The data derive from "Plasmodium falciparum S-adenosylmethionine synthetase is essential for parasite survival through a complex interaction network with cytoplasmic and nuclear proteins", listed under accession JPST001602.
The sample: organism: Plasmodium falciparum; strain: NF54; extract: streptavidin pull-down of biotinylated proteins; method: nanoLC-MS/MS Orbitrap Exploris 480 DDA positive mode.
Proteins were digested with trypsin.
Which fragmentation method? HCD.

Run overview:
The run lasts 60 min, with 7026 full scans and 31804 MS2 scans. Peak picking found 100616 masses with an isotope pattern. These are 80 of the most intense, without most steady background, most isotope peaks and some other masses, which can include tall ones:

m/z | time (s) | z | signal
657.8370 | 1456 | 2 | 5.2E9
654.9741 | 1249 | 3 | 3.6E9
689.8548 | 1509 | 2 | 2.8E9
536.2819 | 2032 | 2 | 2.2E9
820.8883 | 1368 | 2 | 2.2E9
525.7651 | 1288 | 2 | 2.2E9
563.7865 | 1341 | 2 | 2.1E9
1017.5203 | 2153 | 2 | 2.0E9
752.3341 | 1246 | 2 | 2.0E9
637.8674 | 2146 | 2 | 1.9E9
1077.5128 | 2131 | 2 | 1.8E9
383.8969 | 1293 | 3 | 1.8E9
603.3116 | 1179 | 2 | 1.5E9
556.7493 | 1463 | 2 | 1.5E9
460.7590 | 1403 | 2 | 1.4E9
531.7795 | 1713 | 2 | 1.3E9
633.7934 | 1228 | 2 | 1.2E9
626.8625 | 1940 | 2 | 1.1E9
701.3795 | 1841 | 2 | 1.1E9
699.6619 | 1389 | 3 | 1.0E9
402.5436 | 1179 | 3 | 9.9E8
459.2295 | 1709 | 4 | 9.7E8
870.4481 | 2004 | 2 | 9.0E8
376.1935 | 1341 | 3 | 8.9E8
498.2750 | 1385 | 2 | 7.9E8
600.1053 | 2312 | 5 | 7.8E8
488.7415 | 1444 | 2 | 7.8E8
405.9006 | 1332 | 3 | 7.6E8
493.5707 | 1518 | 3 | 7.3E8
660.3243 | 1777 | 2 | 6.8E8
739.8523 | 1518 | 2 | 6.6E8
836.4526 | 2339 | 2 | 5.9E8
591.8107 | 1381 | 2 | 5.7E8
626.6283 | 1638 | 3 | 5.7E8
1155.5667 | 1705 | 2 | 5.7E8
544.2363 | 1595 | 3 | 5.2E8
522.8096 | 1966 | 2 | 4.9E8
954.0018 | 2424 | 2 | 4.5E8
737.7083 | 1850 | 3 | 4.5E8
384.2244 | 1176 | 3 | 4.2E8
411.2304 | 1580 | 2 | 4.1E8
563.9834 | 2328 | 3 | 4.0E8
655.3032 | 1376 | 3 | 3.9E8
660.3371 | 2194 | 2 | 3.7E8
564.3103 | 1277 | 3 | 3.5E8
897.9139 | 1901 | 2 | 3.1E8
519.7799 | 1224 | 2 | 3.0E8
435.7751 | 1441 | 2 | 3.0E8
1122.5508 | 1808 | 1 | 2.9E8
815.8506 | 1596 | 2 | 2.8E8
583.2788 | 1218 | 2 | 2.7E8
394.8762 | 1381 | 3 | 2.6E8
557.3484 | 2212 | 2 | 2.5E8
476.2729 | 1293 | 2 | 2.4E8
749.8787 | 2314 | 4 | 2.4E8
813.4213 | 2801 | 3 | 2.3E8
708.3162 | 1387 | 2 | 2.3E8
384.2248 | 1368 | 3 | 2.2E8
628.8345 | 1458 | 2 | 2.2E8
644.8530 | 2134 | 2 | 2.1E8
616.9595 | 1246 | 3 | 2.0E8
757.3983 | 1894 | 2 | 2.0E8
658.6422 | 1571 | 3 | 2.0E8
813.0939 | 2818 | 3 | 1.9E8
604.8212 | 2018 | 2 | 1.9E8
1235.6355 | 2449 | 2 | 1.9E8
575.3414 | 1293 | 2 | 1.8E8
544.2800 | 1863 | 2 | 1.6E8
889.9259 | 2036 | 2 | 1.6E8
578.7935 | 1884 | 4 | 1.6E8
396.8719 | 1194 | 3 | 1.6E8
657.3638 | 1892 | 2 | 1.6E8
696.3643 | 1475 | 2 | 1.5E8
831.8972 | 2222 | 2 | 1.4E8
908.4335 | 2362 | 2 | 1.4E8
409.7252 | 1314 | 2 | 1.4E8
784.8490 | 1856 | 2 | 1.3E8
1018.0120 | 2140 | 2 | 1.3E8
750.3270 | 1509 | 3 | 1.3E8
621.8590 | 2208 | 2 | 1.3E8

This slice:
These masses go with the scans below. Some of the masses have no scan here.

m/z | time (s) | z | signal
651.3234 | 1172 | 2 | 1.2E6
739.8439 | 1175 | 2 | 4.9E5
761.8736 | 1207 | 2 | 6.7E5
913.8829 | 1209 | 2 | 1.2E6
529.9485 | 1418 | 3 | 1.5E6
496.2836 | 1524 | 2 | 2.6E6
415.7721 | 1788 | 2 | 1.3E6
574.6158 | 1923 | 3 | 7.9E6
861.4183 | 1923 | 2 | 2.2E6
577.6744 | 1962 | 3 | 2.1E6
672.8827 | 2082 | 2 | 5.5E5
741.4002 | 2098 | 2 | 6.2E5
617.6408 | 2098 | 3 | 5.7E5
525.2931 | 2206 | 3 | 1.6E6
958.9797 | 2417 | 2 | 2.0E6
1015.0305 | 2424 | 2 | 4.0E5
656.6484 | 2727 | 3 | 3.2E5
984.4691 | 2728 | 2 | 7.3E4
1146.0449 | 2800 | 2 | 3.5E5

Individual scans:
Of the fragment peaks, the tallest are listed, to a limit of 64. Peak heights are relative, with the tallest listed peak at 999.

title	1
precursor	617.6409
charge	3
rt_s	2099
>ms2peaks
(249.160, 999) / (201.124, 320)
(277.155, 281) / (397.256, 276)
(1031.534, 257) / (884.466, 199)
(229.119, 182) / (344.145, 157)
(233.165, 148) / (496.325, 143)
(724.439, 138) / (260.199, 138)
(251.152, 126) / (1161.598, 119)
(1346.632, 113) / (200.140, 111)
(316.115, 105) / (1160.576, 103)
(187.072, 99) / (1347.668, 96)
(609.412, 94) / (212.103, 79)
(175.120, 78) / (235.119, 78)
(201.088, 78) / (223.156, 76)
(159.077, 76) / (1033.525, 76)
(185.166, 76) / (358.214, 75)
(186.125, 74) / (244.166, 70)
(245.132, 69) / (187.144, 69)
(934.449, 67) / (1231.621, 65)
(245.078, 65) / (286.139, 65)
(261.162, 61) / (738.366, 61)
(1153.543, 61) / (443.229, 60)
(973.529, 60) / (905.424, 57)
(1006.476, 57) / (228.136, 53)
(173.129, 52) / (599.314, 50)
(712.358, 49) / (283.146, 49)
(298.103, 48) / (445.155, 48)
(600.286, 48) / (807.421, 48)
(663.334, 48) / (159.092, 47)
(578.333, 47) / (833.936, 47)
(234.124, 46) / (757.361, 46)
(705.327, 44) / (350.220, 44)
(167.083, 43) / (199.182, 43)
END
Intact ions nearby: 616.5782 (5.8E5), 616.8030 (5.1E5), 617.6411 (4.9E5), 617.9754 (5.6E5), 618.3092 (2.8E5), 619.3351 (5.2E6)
Interpreted peaks:
y2 +LK 260.199
y3 +H 397.256
y4 +V 496.325
y5 +I 609.412
y6 +D 724.439
y7 +C[+57.0215] 884.466
y8 +F 1031.534
y9 +E 1160.576
y10 +A 1231.621
y11 +D 1346.632
b2 +YI 277.155
b3-H2O 358.214
a2 249.160
internal-DA-CO 159.077
internal-DA 187.072
internal-AE 201.088
internal-VE-CO 201.124
internal-HL-CO 223.156
internal-VE 229.119
internal-ED 245.078
internal-HL 251.152
internal-EDA-H2O 298.103
internal-EDA 316.115
internal-VED 344.145
internal-IVH 350.220
internal-EDAE 445.155
Candidate: YIVEDAEFC[+57.0215]DIVHLK
Estimated probability: 0.99

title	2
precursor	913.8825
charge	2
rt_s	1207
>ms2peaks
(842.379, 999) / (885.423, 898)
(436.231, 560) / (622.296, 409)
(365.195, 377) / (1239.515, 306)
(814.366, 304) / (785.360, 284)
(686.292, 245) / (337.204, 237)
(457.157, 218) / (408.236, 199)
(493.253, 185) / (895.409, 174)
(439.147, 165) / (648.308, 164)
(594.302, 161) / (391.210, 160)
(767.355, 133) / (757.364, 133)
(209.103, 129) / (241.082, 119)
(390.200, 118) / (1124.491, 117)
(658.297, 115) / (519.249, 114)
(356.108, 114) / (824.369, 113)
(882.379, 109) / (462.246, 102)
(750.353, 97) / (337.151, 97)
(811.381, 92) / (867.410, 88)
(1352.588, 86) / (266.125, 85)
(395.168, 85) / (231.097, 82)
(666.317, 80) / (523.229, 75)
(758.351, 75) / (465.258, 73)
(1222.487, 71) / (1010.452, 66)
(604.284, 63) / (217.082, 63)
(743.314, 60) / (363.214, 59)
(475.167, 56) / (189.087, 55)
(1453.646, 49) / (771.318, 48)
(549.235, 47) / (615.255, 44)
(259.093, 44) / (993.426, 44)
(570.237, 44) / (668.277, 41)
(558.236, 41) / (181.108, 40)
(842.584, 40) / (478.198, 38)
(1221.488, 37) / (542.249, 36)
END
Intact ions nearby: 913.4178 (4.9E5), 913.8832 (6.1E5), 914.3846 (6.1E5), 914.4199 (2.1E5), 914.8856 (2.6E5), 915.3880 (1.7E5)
Interpreted peaks:
y3 +NEK 390.200
y4 +E 519.249
y5 +F 666.317
y6 +T 767.355
y7 +D 882.379
y8 +Q 1010.452
y9 +N 1124.491
y10 +D 1239.515
y11 +I 1352.588
y12 +T 1453.646
b2 +EE 259.093
b4 +DT 475.167
y5-H2O 648.308
y8-NH3 993.426
y10-H2O 1221.488
y10-NH3 1222.487
y11-NH3^2 668.277
b2-H2O 241.082
b3-H2O 356.108
b4-H2O 457.157
b5-H2O 570.237
a2 231.097
Candidate: EEDTIDNQDTFENEK
Estimated probability: 0.99

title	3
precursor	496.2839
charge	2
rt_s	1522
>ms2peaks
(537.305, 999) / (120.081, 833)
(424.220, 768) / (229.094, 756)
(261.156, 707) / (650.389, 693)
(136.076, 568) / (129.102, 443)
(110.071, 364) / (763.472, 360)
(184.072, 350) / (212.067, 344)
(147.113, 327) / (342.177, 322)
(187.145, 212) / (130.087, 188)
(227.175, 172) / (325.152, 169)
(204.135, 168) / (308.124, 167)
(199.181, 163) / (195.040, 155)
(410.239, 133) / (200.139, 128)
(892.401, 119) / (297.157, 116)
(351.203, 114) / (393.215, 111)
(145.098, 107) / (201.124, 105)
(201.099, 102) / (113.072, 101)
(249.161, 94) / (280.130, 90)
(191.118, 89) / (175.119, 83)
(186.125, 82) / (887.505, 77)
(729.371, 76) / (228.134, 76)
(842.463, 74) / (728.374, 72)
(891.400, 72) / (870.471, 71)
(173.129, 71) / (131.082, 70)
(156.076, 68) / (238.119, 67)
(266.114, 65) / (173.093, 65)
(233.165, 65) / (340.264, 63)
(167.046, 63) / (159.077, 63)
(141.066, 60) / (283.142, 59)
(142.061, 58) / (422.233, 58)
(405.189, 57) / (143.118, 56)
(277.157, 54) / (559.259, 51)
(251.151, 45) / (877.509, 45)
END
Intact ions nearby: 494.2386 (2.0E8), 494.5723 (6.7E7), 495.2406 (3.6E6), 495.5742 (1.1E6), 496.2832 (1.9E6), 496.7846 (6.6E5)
Interpreted peaks:
y1 +K 147.113
y2 +G 204.135
y3 +G 261.156
y4 +Y 424.220
y5 +L 537.305
y6 +I 650.389
y7 +L 763.472
y8 +N 877.509
b2 +NN 229.094
b3 +L 342.177
y1-H2O 129.102
y1-NH3 130.087
y2-H2O 186.125
b2-NH3 212.067
b3-NH3 325.152
a2 201.099
internal-LI-CO 199.181
internal-NL-CO 200.139
internal-LI 227.175
internal-NL 228.134
internal-LY-CO 249.161
internal-LY 277.157
immonium Y 136.076
Candidate: NNLILYGGK
Estimated probability: 0.99

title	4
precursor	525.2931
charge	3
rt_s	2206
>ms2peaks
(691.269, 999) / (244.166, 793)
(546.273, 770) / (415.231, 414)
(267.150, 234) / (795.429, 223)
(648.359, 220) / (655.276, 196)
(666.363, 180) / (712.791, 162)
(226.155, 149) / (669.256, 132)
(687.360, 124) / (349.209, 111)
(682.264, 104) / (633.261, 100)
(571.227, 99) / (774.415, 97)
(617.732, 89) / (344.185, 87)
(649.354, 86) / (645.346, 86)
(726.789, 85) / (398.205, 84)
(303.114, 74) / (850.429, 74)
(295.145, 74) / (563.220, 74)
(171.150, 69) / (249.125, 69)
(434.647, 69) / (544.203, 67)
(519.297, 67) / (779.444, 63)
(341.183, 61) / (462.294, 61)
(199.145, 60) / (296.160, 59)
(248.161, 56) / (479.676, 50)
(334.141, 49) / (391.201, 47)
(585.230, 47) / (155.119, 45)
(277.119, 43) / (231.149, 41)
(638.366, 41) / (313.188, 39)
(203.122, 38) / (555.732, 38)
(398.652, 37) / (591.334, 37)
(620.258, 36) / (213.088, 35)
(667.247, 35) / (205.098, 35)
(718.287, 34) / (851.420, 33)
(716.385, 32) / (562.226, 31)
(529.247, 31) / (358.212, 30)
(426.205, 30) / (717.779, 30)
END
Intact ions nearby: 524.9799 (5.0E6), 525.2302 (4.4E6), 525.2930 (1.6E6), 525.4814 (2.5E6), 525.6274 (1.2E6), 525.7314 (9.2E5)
Interpreted peaks:
y2 +TK 248.161
y3 +T 349.209
y4 +I 462.294
y5 +E 591.334
y6 +G 648.359
y7 +F 795.429
b4 519.297
b5 +F 666.363
b6 +I 779.444
a5 638.366
Candidate: KNYIFIFGEITTK
Estimated probability: 0.90

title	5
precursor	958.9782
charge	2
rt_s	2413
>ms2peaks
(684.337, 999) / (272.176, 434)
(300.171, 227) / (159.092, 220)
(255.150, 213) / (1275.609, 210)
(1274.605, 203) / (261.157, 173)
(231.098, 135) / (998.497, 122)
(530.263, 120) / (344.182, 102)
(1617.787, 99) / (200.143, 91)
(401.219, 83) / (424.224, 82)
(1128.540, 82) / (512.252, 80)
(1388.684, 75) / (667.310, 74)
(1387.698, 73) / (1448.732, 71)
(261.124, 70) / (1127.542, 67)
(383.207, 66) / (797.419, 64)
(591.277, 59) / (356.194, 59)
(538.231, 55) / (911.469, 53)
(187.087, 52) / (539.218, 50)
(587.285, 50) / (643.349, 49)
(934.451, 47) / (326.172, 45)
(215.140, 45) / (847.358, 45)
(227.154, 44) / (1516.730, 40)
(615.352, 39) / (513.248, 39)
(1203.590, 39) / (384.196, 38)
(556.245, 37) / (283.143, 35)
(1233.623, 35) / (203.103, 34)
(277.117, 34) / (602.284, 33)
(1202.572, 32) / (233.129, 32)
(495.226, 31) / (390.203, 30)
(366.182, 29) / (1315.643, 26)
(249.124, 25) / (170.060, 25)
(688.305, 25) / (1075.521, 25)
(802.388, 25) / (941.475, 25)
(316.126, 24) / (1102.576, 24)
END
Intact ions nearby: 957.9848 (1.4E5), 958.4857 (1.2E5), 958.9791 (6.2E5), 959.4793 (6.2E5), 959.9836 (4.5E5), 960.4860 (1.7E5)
Interpreted peaks:
y2 +NK 261.157
y3 +Y 424.224
y4 +Y 587.285
y5 +P 684.337
y6 +I 797.419
y7 +N 911.469
y8 +S 998.497
y9 +E 1127.542
y10 +F 1274.605
y11 +I 1387.698
y12 +E 1516.730
y13 +T 1617.787
b2 +WL 300.171
b3 +T 401.219
b4 +E 530.263
b5 +I 643.349
b10 1233.623
y5-NH3 667.310
b3-H2O 383.207
b4-H2O 512.252
a2 272.176
a5 615.352
internal-TE-CO 203.103
internal-LT 215.140
internal-TE 231.098
internal-PY-CO 233.129
internal-FE-CO 249.124
internal-PY 261.124
internal-FE 277.117
internal-LTE-H2O 326.172
internal-LTE 344.182
internal-EIF 390.203
internal-PYYN 538.231
immonium W 159.092
y9+i 1128.540
y10+i 1275.609
Candidate: WLTEIFESNIPYYNK
Estimated probability: 0.99

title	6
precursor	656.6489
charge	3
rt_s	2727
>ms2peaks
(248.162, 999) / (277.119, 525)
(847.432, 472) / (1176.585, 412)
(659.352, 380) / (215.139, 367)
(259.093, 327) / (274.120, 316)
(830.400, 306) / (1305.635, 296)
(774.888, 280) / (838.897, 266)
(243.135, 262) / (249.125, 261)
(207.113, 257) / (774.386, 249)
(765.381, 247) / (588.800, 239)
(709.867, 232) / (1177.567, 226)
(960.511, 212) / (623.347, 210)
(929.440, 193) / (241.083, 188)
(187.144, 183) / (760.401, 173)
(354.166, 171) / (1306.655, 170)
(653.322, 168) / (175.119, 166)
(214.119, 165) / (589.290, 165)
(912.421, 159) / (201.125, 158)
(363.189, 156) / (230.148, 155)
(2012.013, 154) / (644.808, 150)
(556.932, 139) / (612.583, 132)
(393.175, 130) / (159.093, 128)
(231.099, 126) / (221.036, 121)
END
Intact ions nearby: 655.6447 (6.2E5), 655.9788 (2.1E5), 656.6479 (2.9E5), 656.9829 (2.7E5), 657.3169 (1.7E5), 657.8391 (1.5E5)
Interpreted peaks:
y2 +TK 248.162
y3 +D 363.189
y5 +FL 623.347
y6 +H 760.401
y7 +S 847.432
y8 +L 960.511
y10 +SE 1176.585
y10^2 588.800
y11 +E 1305.635
y11^2 653.322
y12^2 +L 709.867
y13^2 +E 774.386
y14^2 +E 838.897
y15^2 +F 912.421
y2-H2O 230.148
y7-NH3 830.400
y11-NH3^2 644.808
y13-H2O^2 765.381
b3-H2O 274.120
internal-LS 201.125
internal-EL-CO 215.139
internal-EE-CO 231.099
internal-EE-H2O 241.083
internal-EL 243.135
internal-FE-CO 249.125
internal-EE 259.093
internal-FE 277.119
y13^2+i 774.888
Candidate: GSFEELESELSHFLDTK
Estimated probability: 0.99

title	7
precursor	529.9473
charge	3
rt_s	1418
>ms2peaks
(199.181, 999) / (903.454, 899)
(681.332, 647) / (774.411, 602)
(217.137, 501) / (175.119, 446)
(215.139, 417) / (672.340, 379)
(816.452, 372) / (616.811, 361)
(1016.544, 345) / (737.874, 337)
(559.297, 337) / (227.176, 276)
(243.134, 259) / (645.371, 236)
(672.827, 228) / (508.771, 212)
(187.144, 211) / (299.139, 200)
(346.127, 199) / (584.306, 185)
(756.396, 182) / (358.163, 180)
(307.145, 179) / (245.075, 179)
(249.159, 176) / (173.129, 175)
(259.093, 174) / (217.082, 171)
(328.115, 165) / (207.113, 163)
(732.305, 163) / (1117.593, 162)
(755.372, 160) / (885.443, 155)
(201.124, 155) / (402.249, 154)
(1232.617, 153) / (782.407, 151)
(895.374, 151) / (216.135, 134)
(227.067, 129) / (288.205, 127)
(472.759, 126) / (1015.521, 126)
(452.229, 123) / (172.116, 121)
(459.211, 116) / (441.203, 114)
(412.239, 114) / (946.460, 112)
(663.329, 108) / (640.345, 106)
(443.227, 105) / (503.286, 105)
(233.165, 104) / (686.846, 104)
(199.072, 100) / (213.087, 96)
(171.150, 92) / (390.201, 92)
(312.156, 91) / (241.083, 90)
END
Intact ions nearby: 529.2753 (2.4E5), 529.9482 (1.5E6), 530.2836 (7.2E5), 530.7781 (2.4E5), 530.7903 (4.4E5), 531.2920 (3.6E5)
Interpreted peaks:
y1 +R 175.119
y2 +I 288.205
y3 +N 402.249
y5 +DK 645.371
y6 +E 774.411
y7 +E 903.454
y7^2 452.229
y8 +L 1016.544
y8^2 508.771
y9 +T 1117.593
y9^2 559.297
y10 +D 1232.617
y10^2 616.811
y11^2 +E 681.332
y12^2 +L 737.874
b2 +IL 227.176
y6-H2O 756.396
y7-H2O 885.443
y7-H2O^2 443.227
y11-NH3^2 672.827
a2 199.181
internal-TL-CO 187.144
internal-DT-H2O 199.072
internal-TL 215.139
internal-DT 217.082
internal-EE-H2O 241.083
internal-LE 243.134
internal-EE 259.093
internal-EDT-H2O 328.115
internal-EDT 346.127
internal-LED 358.163
internal-LEDT 459.211
Candidate: ILEDTLEEDKNIR
Estimated probability: 0.99

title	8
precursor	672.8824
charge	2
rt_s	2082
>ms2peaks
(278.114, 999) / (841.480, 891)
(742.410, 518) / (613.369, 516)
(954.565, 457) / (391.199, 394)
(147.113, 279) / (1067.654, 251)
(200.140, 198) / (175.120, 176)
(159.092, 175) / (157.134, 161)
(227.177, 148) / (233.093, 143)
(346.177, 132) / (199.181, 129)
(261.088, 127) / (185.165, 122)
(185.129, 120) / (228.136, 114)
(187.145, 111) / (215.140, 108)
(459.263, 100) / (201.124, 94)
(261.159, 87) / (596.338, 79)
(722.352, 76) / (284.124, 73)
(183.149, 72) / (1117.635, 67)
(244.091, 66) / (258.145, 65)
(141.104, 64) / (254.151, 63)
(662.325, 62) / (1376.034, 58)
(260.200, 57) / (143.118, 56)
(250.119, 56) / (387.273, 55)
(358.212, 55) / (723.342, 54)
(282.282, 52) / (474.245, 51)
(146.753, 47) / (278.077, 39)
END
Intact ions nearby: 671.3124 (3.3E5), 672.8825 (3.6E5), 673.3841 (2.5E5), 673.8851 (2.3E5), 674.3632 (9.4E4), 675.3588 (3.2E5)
Interpreted peaks:
y1 +R 175.120
y3 +IV 387.273
y5 +PE 613.369
y6 +E 742.410
y7 +V 841.480
y8 +L 954.565
y9 +L 1067.654
b2 +YN 278.114
b3 +L 391.199
y5-NH3 596.338
b2-NH3 261.088
a2 250.119
internal-LL-CO 199.181
internal-NL-CO 200.140
internal-LL 227.177
internal-NL 228.136
Candidate: YNLLVEPEIVR
Estimated probability: 0.99

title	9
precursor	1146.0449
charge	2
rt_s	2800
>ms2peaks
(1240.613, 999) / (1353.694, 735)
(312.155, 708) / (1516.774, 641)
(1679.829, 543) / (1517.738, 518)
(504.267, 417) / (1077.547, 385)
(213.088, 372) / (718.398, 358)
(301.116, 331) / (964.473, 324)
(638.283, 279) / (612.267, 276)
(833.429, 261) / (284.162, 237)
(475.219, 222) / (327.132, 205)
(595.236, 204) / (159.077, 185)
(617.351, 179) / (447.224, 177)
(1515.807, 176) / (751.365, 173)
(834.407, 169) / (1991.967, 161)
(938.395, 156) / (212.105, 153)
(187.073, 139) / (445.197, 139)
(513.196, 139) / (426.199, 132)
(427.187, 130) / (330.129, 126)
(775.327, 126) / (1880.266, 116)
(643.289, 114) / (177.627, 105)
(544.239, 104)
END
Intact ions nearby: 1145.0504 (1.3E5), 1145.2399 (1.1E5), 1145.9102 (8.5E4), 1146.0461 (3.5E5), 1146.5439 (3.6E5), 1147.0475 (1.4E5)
Interpreted peaks:
y4 504.267
y5 +L 617.351
y6 +T 718.398
y7 +D 833.429
y8 +M 964.473
y9 +L 1077.547
y10 +Y 1240.613
y11 +I 1353.694
y12 +Y 1516.774
y13 +Y 1679.829
b2 +DA 187.073
b3 +N 301.116
b5 +PD 513.196
b6 +V 612.267
b7 +Y 775.327
b8 +Y 938.395
b6-NH3 595.236
a2 159.077
internal-NP 212.105
internal-PD 213.088
internal-PDV 312.155
internal-NPD 327.132
internal-NPDV 426.199
internal-DTLD 445.197
internal-PDVY 475.219
internal-PDVYY 638.283
internal-PDVYYI 751.365
Candidate: DANPDVYYIYLMDTLDIEK
Estimated probability: 0.99

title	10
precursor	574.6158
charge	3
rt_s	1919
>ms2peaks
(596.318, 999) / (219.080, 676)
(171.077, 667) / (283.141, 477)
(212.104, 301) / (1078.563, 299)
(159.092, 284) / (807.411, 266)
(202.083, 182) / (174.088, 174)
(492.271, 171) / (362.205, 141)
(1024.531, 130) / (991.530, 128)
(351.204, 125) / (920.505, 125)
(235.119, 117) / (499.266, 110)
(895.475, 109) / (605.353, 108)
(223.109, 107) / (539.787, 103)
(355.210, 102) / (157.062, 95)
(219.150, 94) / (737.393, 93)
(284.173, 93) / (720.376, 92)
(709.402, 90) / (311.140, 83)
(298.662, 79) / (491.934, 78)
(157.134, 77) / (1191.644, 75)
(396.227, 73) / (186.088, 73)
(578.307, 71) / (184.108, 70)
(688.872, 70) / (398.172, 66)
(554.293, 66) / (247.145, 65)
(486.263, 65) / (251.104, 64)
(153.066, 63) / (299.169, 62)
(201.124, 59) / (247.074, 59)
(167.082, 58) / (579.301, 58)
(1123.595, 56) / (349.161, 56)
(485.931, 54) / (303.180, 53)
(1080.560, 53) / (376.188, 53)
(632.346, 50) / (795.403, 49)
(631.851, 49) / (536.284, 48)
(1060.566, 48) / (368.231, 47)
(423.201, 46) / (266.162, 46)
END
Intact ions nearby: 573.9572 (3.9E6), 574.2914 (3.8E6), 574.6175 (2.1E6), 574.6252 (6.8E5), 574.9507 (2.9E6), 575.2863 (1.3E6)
Interpreted peaks:
y3 +NTK 362.205
y4 +H 499.266
y5 +P 596.318
y5^2 298.662
y6 +I 709.402
y6^2 355.210
y7 +W 895.475
y8 +E 1024.531
y9 +V 1123.595
b2 +NS 202.083
y5-H2O 578.307
y13-H2O^2 795.403
a2 174.088
internal-PHN 349.161
internal-FVE 376.188
internal-SYF 398.172
immonium W 159.092
Candidate: NSSYFVEWIPHNTK
Estimated probability: 0.99

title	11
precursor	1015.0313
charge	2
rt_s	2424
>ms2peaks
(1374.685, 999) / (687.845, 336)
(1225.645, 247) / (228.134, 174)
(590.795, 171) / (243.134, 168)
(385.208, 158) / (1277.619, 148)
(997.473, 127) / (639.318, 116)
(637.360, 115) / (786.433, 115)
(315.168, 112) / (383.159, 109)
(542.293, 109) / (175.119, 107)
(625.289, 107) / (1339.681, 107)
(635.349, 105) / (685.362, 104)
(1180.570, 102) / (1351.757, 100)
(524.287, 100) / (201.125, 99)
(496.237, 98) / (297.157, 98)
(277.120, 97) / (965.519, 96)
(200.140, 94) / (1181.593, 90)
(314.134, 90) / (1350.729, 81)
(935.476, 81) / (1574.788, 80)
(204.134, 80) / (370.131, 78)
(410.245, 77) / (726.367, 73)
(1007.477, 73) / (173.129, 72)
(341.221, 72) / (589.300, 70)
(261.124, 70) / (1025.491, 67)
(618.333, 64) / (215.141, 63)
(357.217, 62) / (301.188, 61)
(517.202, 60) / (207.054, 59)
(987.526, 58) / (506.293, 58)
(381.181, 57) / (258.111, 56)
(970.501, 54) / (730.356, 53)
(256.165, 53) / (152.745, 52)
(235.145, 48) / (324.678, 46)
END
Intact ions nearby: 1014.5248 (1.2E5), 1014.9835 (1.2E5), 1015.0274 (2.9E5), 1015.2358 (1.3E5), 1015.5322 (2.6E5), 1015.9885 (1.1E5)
Interpreted peaks:
y1 +R 175.119
y6 685.362
y10 1180.570
y10^2 590.795
y11 +P 1277.619
y11^2 639.318
y12 +P 1374.685
y12^2 687.845
y14 +SL 1574.788
b2 +NI 228.134
b3 +L 341.221
b5 +NS 542.293
b5-H2O 524.287
b6-H2O 637.360
a2 200.140
internal-SL-CO 173.129
internal-SL 201.125
internal-LNS-H2O 297.157
internal-LNS 315.168
Candidate: NILNSLPPPPWDENGPLR
Estimated probability: 0.99

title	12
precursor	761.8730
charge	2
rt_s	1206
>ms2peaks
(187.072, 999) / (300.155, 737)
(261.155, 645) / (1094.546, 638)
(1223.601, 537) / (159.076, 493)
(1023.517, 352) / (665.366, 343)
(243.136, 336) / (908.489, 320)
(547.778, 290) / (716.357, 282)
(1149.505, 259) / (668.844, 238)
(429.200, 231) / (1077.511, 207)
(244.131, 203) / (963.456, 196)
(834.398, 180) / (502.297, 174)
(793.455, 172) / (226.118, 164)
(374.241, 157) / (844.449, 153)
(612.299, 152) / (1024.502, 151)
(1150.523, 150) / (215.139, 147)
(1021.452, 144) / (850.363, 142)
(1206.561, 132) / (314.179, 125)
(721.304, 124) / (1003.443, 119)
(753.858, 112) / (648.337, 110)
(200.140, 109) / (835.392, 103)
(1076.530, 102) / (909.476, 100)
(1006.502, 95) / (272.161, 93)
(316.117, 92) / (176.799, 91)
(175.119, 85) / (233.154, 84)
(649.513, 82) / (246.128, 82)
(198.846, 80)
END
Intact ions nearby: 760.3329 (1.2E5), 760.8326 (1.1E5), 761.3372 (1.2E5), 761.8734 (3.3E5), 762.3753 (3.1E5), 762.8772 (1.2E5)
Interpreted peaks:
y2 +NK 261.155
y3 +I 374.241
y4 +Q 502.297
y5 +Y 665.366
y6 +K 793.455
y7 +D 908.489
y8 +D 1023.517
y9 +A 1094.546
y9^2 547.778
y10 +E 1223.601
y10^2 612.299
y11^2 +L 668.844
b2 +DA 187.072
b3 +L 300.155
b4 +E 429.200
b9 1021.452
b10 +Q 1149.505
y2-NH3 244.131
y5-NH3 648.337
y8-NH3 1006.502
y9-H2O 1076.530
y9-NH3 1077.511
y10-NH3 1206.561
b9-H2O 1003.443
a2 159.076
a3 272.161
internal-LE-CO 215.139
internal-LE 243.136
internal-EAD 316.117
Candidate: DALEADDKYQINK
Estimated probability: 0.99

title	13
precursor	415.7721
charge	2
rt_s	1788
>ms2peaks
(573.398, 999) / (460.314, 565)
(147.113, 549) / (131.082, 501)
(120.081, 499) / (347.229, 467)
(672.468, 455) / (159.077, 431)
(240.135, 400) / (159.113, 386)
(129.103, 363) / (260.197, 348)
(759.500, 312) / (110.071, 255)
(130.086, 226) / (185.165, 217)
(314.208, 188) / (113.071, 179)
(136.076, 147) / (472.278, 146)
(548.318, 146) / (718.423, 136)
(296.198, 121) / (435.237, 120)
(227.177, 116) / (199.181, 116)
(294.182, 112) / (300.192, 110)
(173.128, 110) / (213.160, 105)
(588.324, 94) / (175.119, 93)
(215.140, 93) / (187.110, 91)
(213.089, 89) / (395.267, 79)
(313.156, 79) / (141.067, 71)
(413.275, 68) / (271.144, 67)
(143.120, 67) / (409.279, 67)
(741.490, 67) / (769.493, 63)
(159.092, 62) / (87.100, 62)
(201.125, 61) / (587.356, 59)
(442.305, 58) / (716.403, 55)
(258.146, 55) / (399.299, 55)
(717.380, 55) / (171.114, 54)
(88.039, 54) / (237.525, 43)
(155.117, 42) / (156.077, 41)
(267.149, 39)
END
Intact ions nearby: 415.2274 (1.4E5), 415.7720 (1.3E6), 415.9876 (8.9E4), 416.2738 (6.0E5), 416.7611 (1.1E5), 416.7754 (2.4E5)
Interpreted peaks:
y1 +K 147.113
y2 +L 260.197
y3 +S 347.229
y4 +L 460.314
y5 +L 573.398
y6 +V 672.468
y7 +S 759.500
b2 +AS 159.077
b3 +V 258.146
y1-H2O 129.103
y1-NH3 130.086
y4-H2O 442.305
y7-H2O 741.490
b2-H2O 141.067
b3-H2O 240.135
a2 131.082
internal-SV-CO 159.113
internal-LS-CO 173.128
internal-VL-CO 185.165
internal-SV 187.110
internal-LL-CO 199.181
internal-LS 201.125
internal-VL 213.160
internal-LL 227.177
internal-LLS-H2O 296.198
internal-SVL 300.192
internal-LLS 314.208
internal-SVLL 413.275
Candidate: ASVLLSLK
Estimated probability: 0.99

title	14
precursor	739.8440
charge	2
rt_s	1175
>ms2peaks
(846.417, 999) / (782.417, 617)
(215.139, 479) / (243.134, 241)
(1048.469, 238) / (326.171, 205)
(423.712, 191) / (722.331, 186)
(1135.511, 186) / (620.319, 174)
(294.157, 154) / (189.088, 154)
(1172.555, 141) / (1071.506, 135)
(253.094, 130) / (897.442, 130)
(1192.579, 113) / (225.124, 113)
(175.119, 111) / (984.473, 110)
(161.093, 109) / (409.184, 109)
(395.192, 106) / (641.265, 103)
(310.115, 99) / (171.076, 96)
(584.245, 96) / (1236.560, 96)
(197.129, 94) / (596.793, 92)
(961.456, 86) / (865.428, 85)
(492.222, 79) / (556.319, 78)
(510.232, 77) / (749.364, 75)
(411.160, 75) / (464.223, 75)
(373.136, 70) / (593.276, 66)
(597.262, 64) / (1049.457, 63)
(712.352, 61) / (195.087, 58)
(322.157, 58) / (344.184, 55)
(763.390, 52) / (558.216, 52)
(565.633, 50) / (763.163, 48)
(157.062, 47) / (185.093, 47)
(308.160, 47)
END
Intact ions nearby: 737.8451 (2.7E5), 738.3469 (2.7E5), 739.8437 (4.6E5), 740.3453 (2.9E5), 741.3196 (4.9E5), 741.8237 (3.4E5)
Interpreted peaks:
y1 +R 175.119
y2 +M[+15.9949] 322.157
y5 +GQI 620.319
y6 +E 749.364
y7 +P 846.417
y7^2 423.712
y8 +D 961.456
y9 +S 1048.469
y10 +S 1135.511
y11 +T 1236.560
b2 +EL 243.134
b3 +T 344.184
y5-CH4SO 556.319
y7-CH4SO 782.417
y8-CH4SO 897.442
y9-CH4SO 984.473
y10-CH4SO 1071.506
y11-CH4SO 1172.555
b2-H2O 225.124
b3-H2O 326.171
a2 215.139
internal-TS-CO 161.093
internal-TS-H2O 171.076
internal-TS 189.088
Candidate: ELTSSDPEGQIM[+15.9949]R
Estimated probability: 0.99

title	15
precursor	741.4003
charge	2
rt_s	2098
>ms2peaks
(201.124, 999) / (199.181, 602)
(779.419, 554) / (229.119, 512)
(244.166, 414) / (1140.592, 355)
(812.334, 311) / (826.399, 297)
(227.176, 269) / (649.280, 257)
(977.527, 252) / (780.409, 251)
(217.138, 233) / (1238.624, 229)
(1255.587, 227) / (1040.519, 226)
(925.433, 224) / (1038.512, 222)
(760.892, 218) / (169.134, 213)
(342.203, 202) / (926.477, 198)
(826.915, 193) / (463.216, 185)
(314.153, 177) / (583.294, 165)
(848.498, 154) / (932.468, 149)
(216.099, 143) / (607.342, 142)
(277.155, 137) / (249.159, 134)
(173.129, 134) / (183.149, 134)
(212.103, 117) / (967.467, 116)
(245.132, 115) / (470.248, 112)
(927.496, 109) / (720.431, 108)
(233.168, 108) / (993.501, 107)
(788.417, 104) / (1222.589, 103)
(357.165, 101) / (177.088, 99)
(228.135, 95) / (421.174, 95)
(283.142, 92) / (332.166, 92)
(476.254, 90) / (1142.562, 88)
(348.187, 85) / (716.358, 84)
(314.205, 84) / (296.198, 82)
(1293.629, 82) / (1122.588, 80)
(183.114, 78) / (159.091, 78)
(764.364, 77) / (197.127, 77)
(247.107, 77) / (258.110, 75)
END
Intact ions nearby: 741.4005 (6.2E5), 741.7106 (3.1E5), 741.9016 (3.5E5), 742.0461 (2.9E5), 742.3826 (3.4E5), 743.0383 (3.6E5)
Interpreted peaks:
y2 +PK 244.166
y5 +YSL 607.342
y6 +I 720.431
y7 +Q 848.498
y8 +E 977.527
y9 +Y 1140.592
b2 +DI 229.119
b3 +I 342.203
b8 1038.512
b10 +SL 1238.624
y9-H2O 1122.588
a2 201.124
a3 314.205
internal-YEQ 421.174
Candidate: DIIYEQIYSLPK
Estimated probability: 0.99

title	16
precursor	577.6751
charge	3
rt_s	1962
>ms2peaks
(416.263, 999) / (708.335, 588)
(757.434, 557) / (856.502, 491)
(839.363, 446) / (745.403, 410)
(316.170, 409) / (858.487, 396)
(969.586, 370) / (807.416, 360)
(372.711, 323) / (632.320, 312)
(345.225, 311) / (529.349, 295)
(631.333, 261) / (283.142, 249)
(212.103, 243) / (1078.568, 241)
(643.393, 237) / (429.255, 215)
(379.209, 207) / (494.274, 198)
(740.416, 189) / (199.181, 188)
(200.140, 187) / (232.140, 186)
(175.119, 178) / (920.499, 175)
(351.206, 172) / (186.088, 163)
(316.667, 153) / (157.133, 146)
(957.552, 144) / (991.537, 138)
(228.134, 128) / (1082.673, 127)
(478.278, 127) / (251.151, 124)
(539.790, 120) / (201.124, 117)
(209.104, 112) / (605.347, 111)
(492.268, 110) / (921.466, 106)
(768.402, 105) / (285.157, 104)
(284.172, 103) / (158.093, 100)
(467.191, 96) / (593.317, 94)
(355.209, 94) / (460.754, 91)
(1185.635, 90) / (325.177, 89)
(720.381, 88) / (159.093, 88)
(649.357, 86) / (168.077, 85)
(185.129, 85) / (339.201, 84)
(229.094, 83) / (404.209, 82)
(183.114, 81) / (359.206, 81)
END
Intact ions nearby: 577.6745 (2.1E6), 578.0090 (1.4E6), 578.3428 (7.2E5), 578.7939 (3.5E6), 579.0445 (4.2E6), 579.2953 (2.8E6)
Interpreted peaks:
y1 +R 175.119
y2 +G 232.140
y3 +I 345.225
y4 +A 416.263
y5 +L 529.349
y6 +N 643.393
y7 +N 757.434
y8 +V 856.502
y9 +L 969.586
y10 +L 1082.673
b2 +QG 186.088
b3 +V 285.157
b6^2 +VQH 325.177
b2-H2O 168.077
b5-H2O 494.274
b6-H2O 631.333
b6-NH3 632.320
b6-H2O^2 316.170
b7-NH3 745.403
b7-H2O^2 372.711
b8-NH3 858.487
b8-H2O^2 429.255
b9-NH3 957.552
b11-NH3 1185.635
a2 158.093
internal-LA-CO 157.133
internal-LA 185.129
internal-VQ-CO 200.140
internal-VQ 228.134
internal-NN 229.094
internal-HL 251.151
internal-QHL 379.209
internal-VQHL 478.278
Candidate: QGVVQHLLVNNLAIGR
Estimated probability: 0.99

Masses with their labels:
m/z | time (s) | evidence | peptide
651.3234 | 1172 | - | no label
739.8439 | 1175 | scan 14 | ELTSSDPEGQIM[+15.9949]R
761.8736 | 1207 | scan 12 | DALEADDKYQINK
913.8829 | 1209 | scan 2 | EEDTIDNQDTFENEK
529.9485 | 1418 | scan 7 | ILEDTLEEDKNIR
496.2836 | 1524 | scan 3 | NNLILYGGK
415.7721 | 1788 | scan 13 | ASVLLSLK
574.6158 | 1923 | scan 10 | NSSYFVEWIPHNTK
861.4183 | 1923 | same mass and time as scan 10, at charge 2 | NSSYFVEWIPHNTK
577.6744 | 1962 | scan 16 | QGVVQHLLVNNLAIGR
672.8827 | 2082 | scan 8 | YNLLVEPEIVR
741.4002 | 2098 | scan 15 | DIIYEQIYSLPK
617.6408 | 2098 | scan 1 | YIVEDAEFC[+57.0215]DIVHLK
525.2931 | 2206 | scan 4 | KNYIFIFGEITTK
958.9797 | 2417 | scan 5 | WLTEIFESNIPYYNK
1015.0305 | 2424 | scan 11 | NILNSLPPPPWDENGPLR
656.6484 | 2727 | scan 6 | GSFEELESELSHFLDTK
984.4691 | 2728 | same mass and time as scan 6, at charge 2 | GSFEELESELSHFLDTK
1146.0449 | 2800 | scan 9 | DANPDVYYIYLMDTLDIEK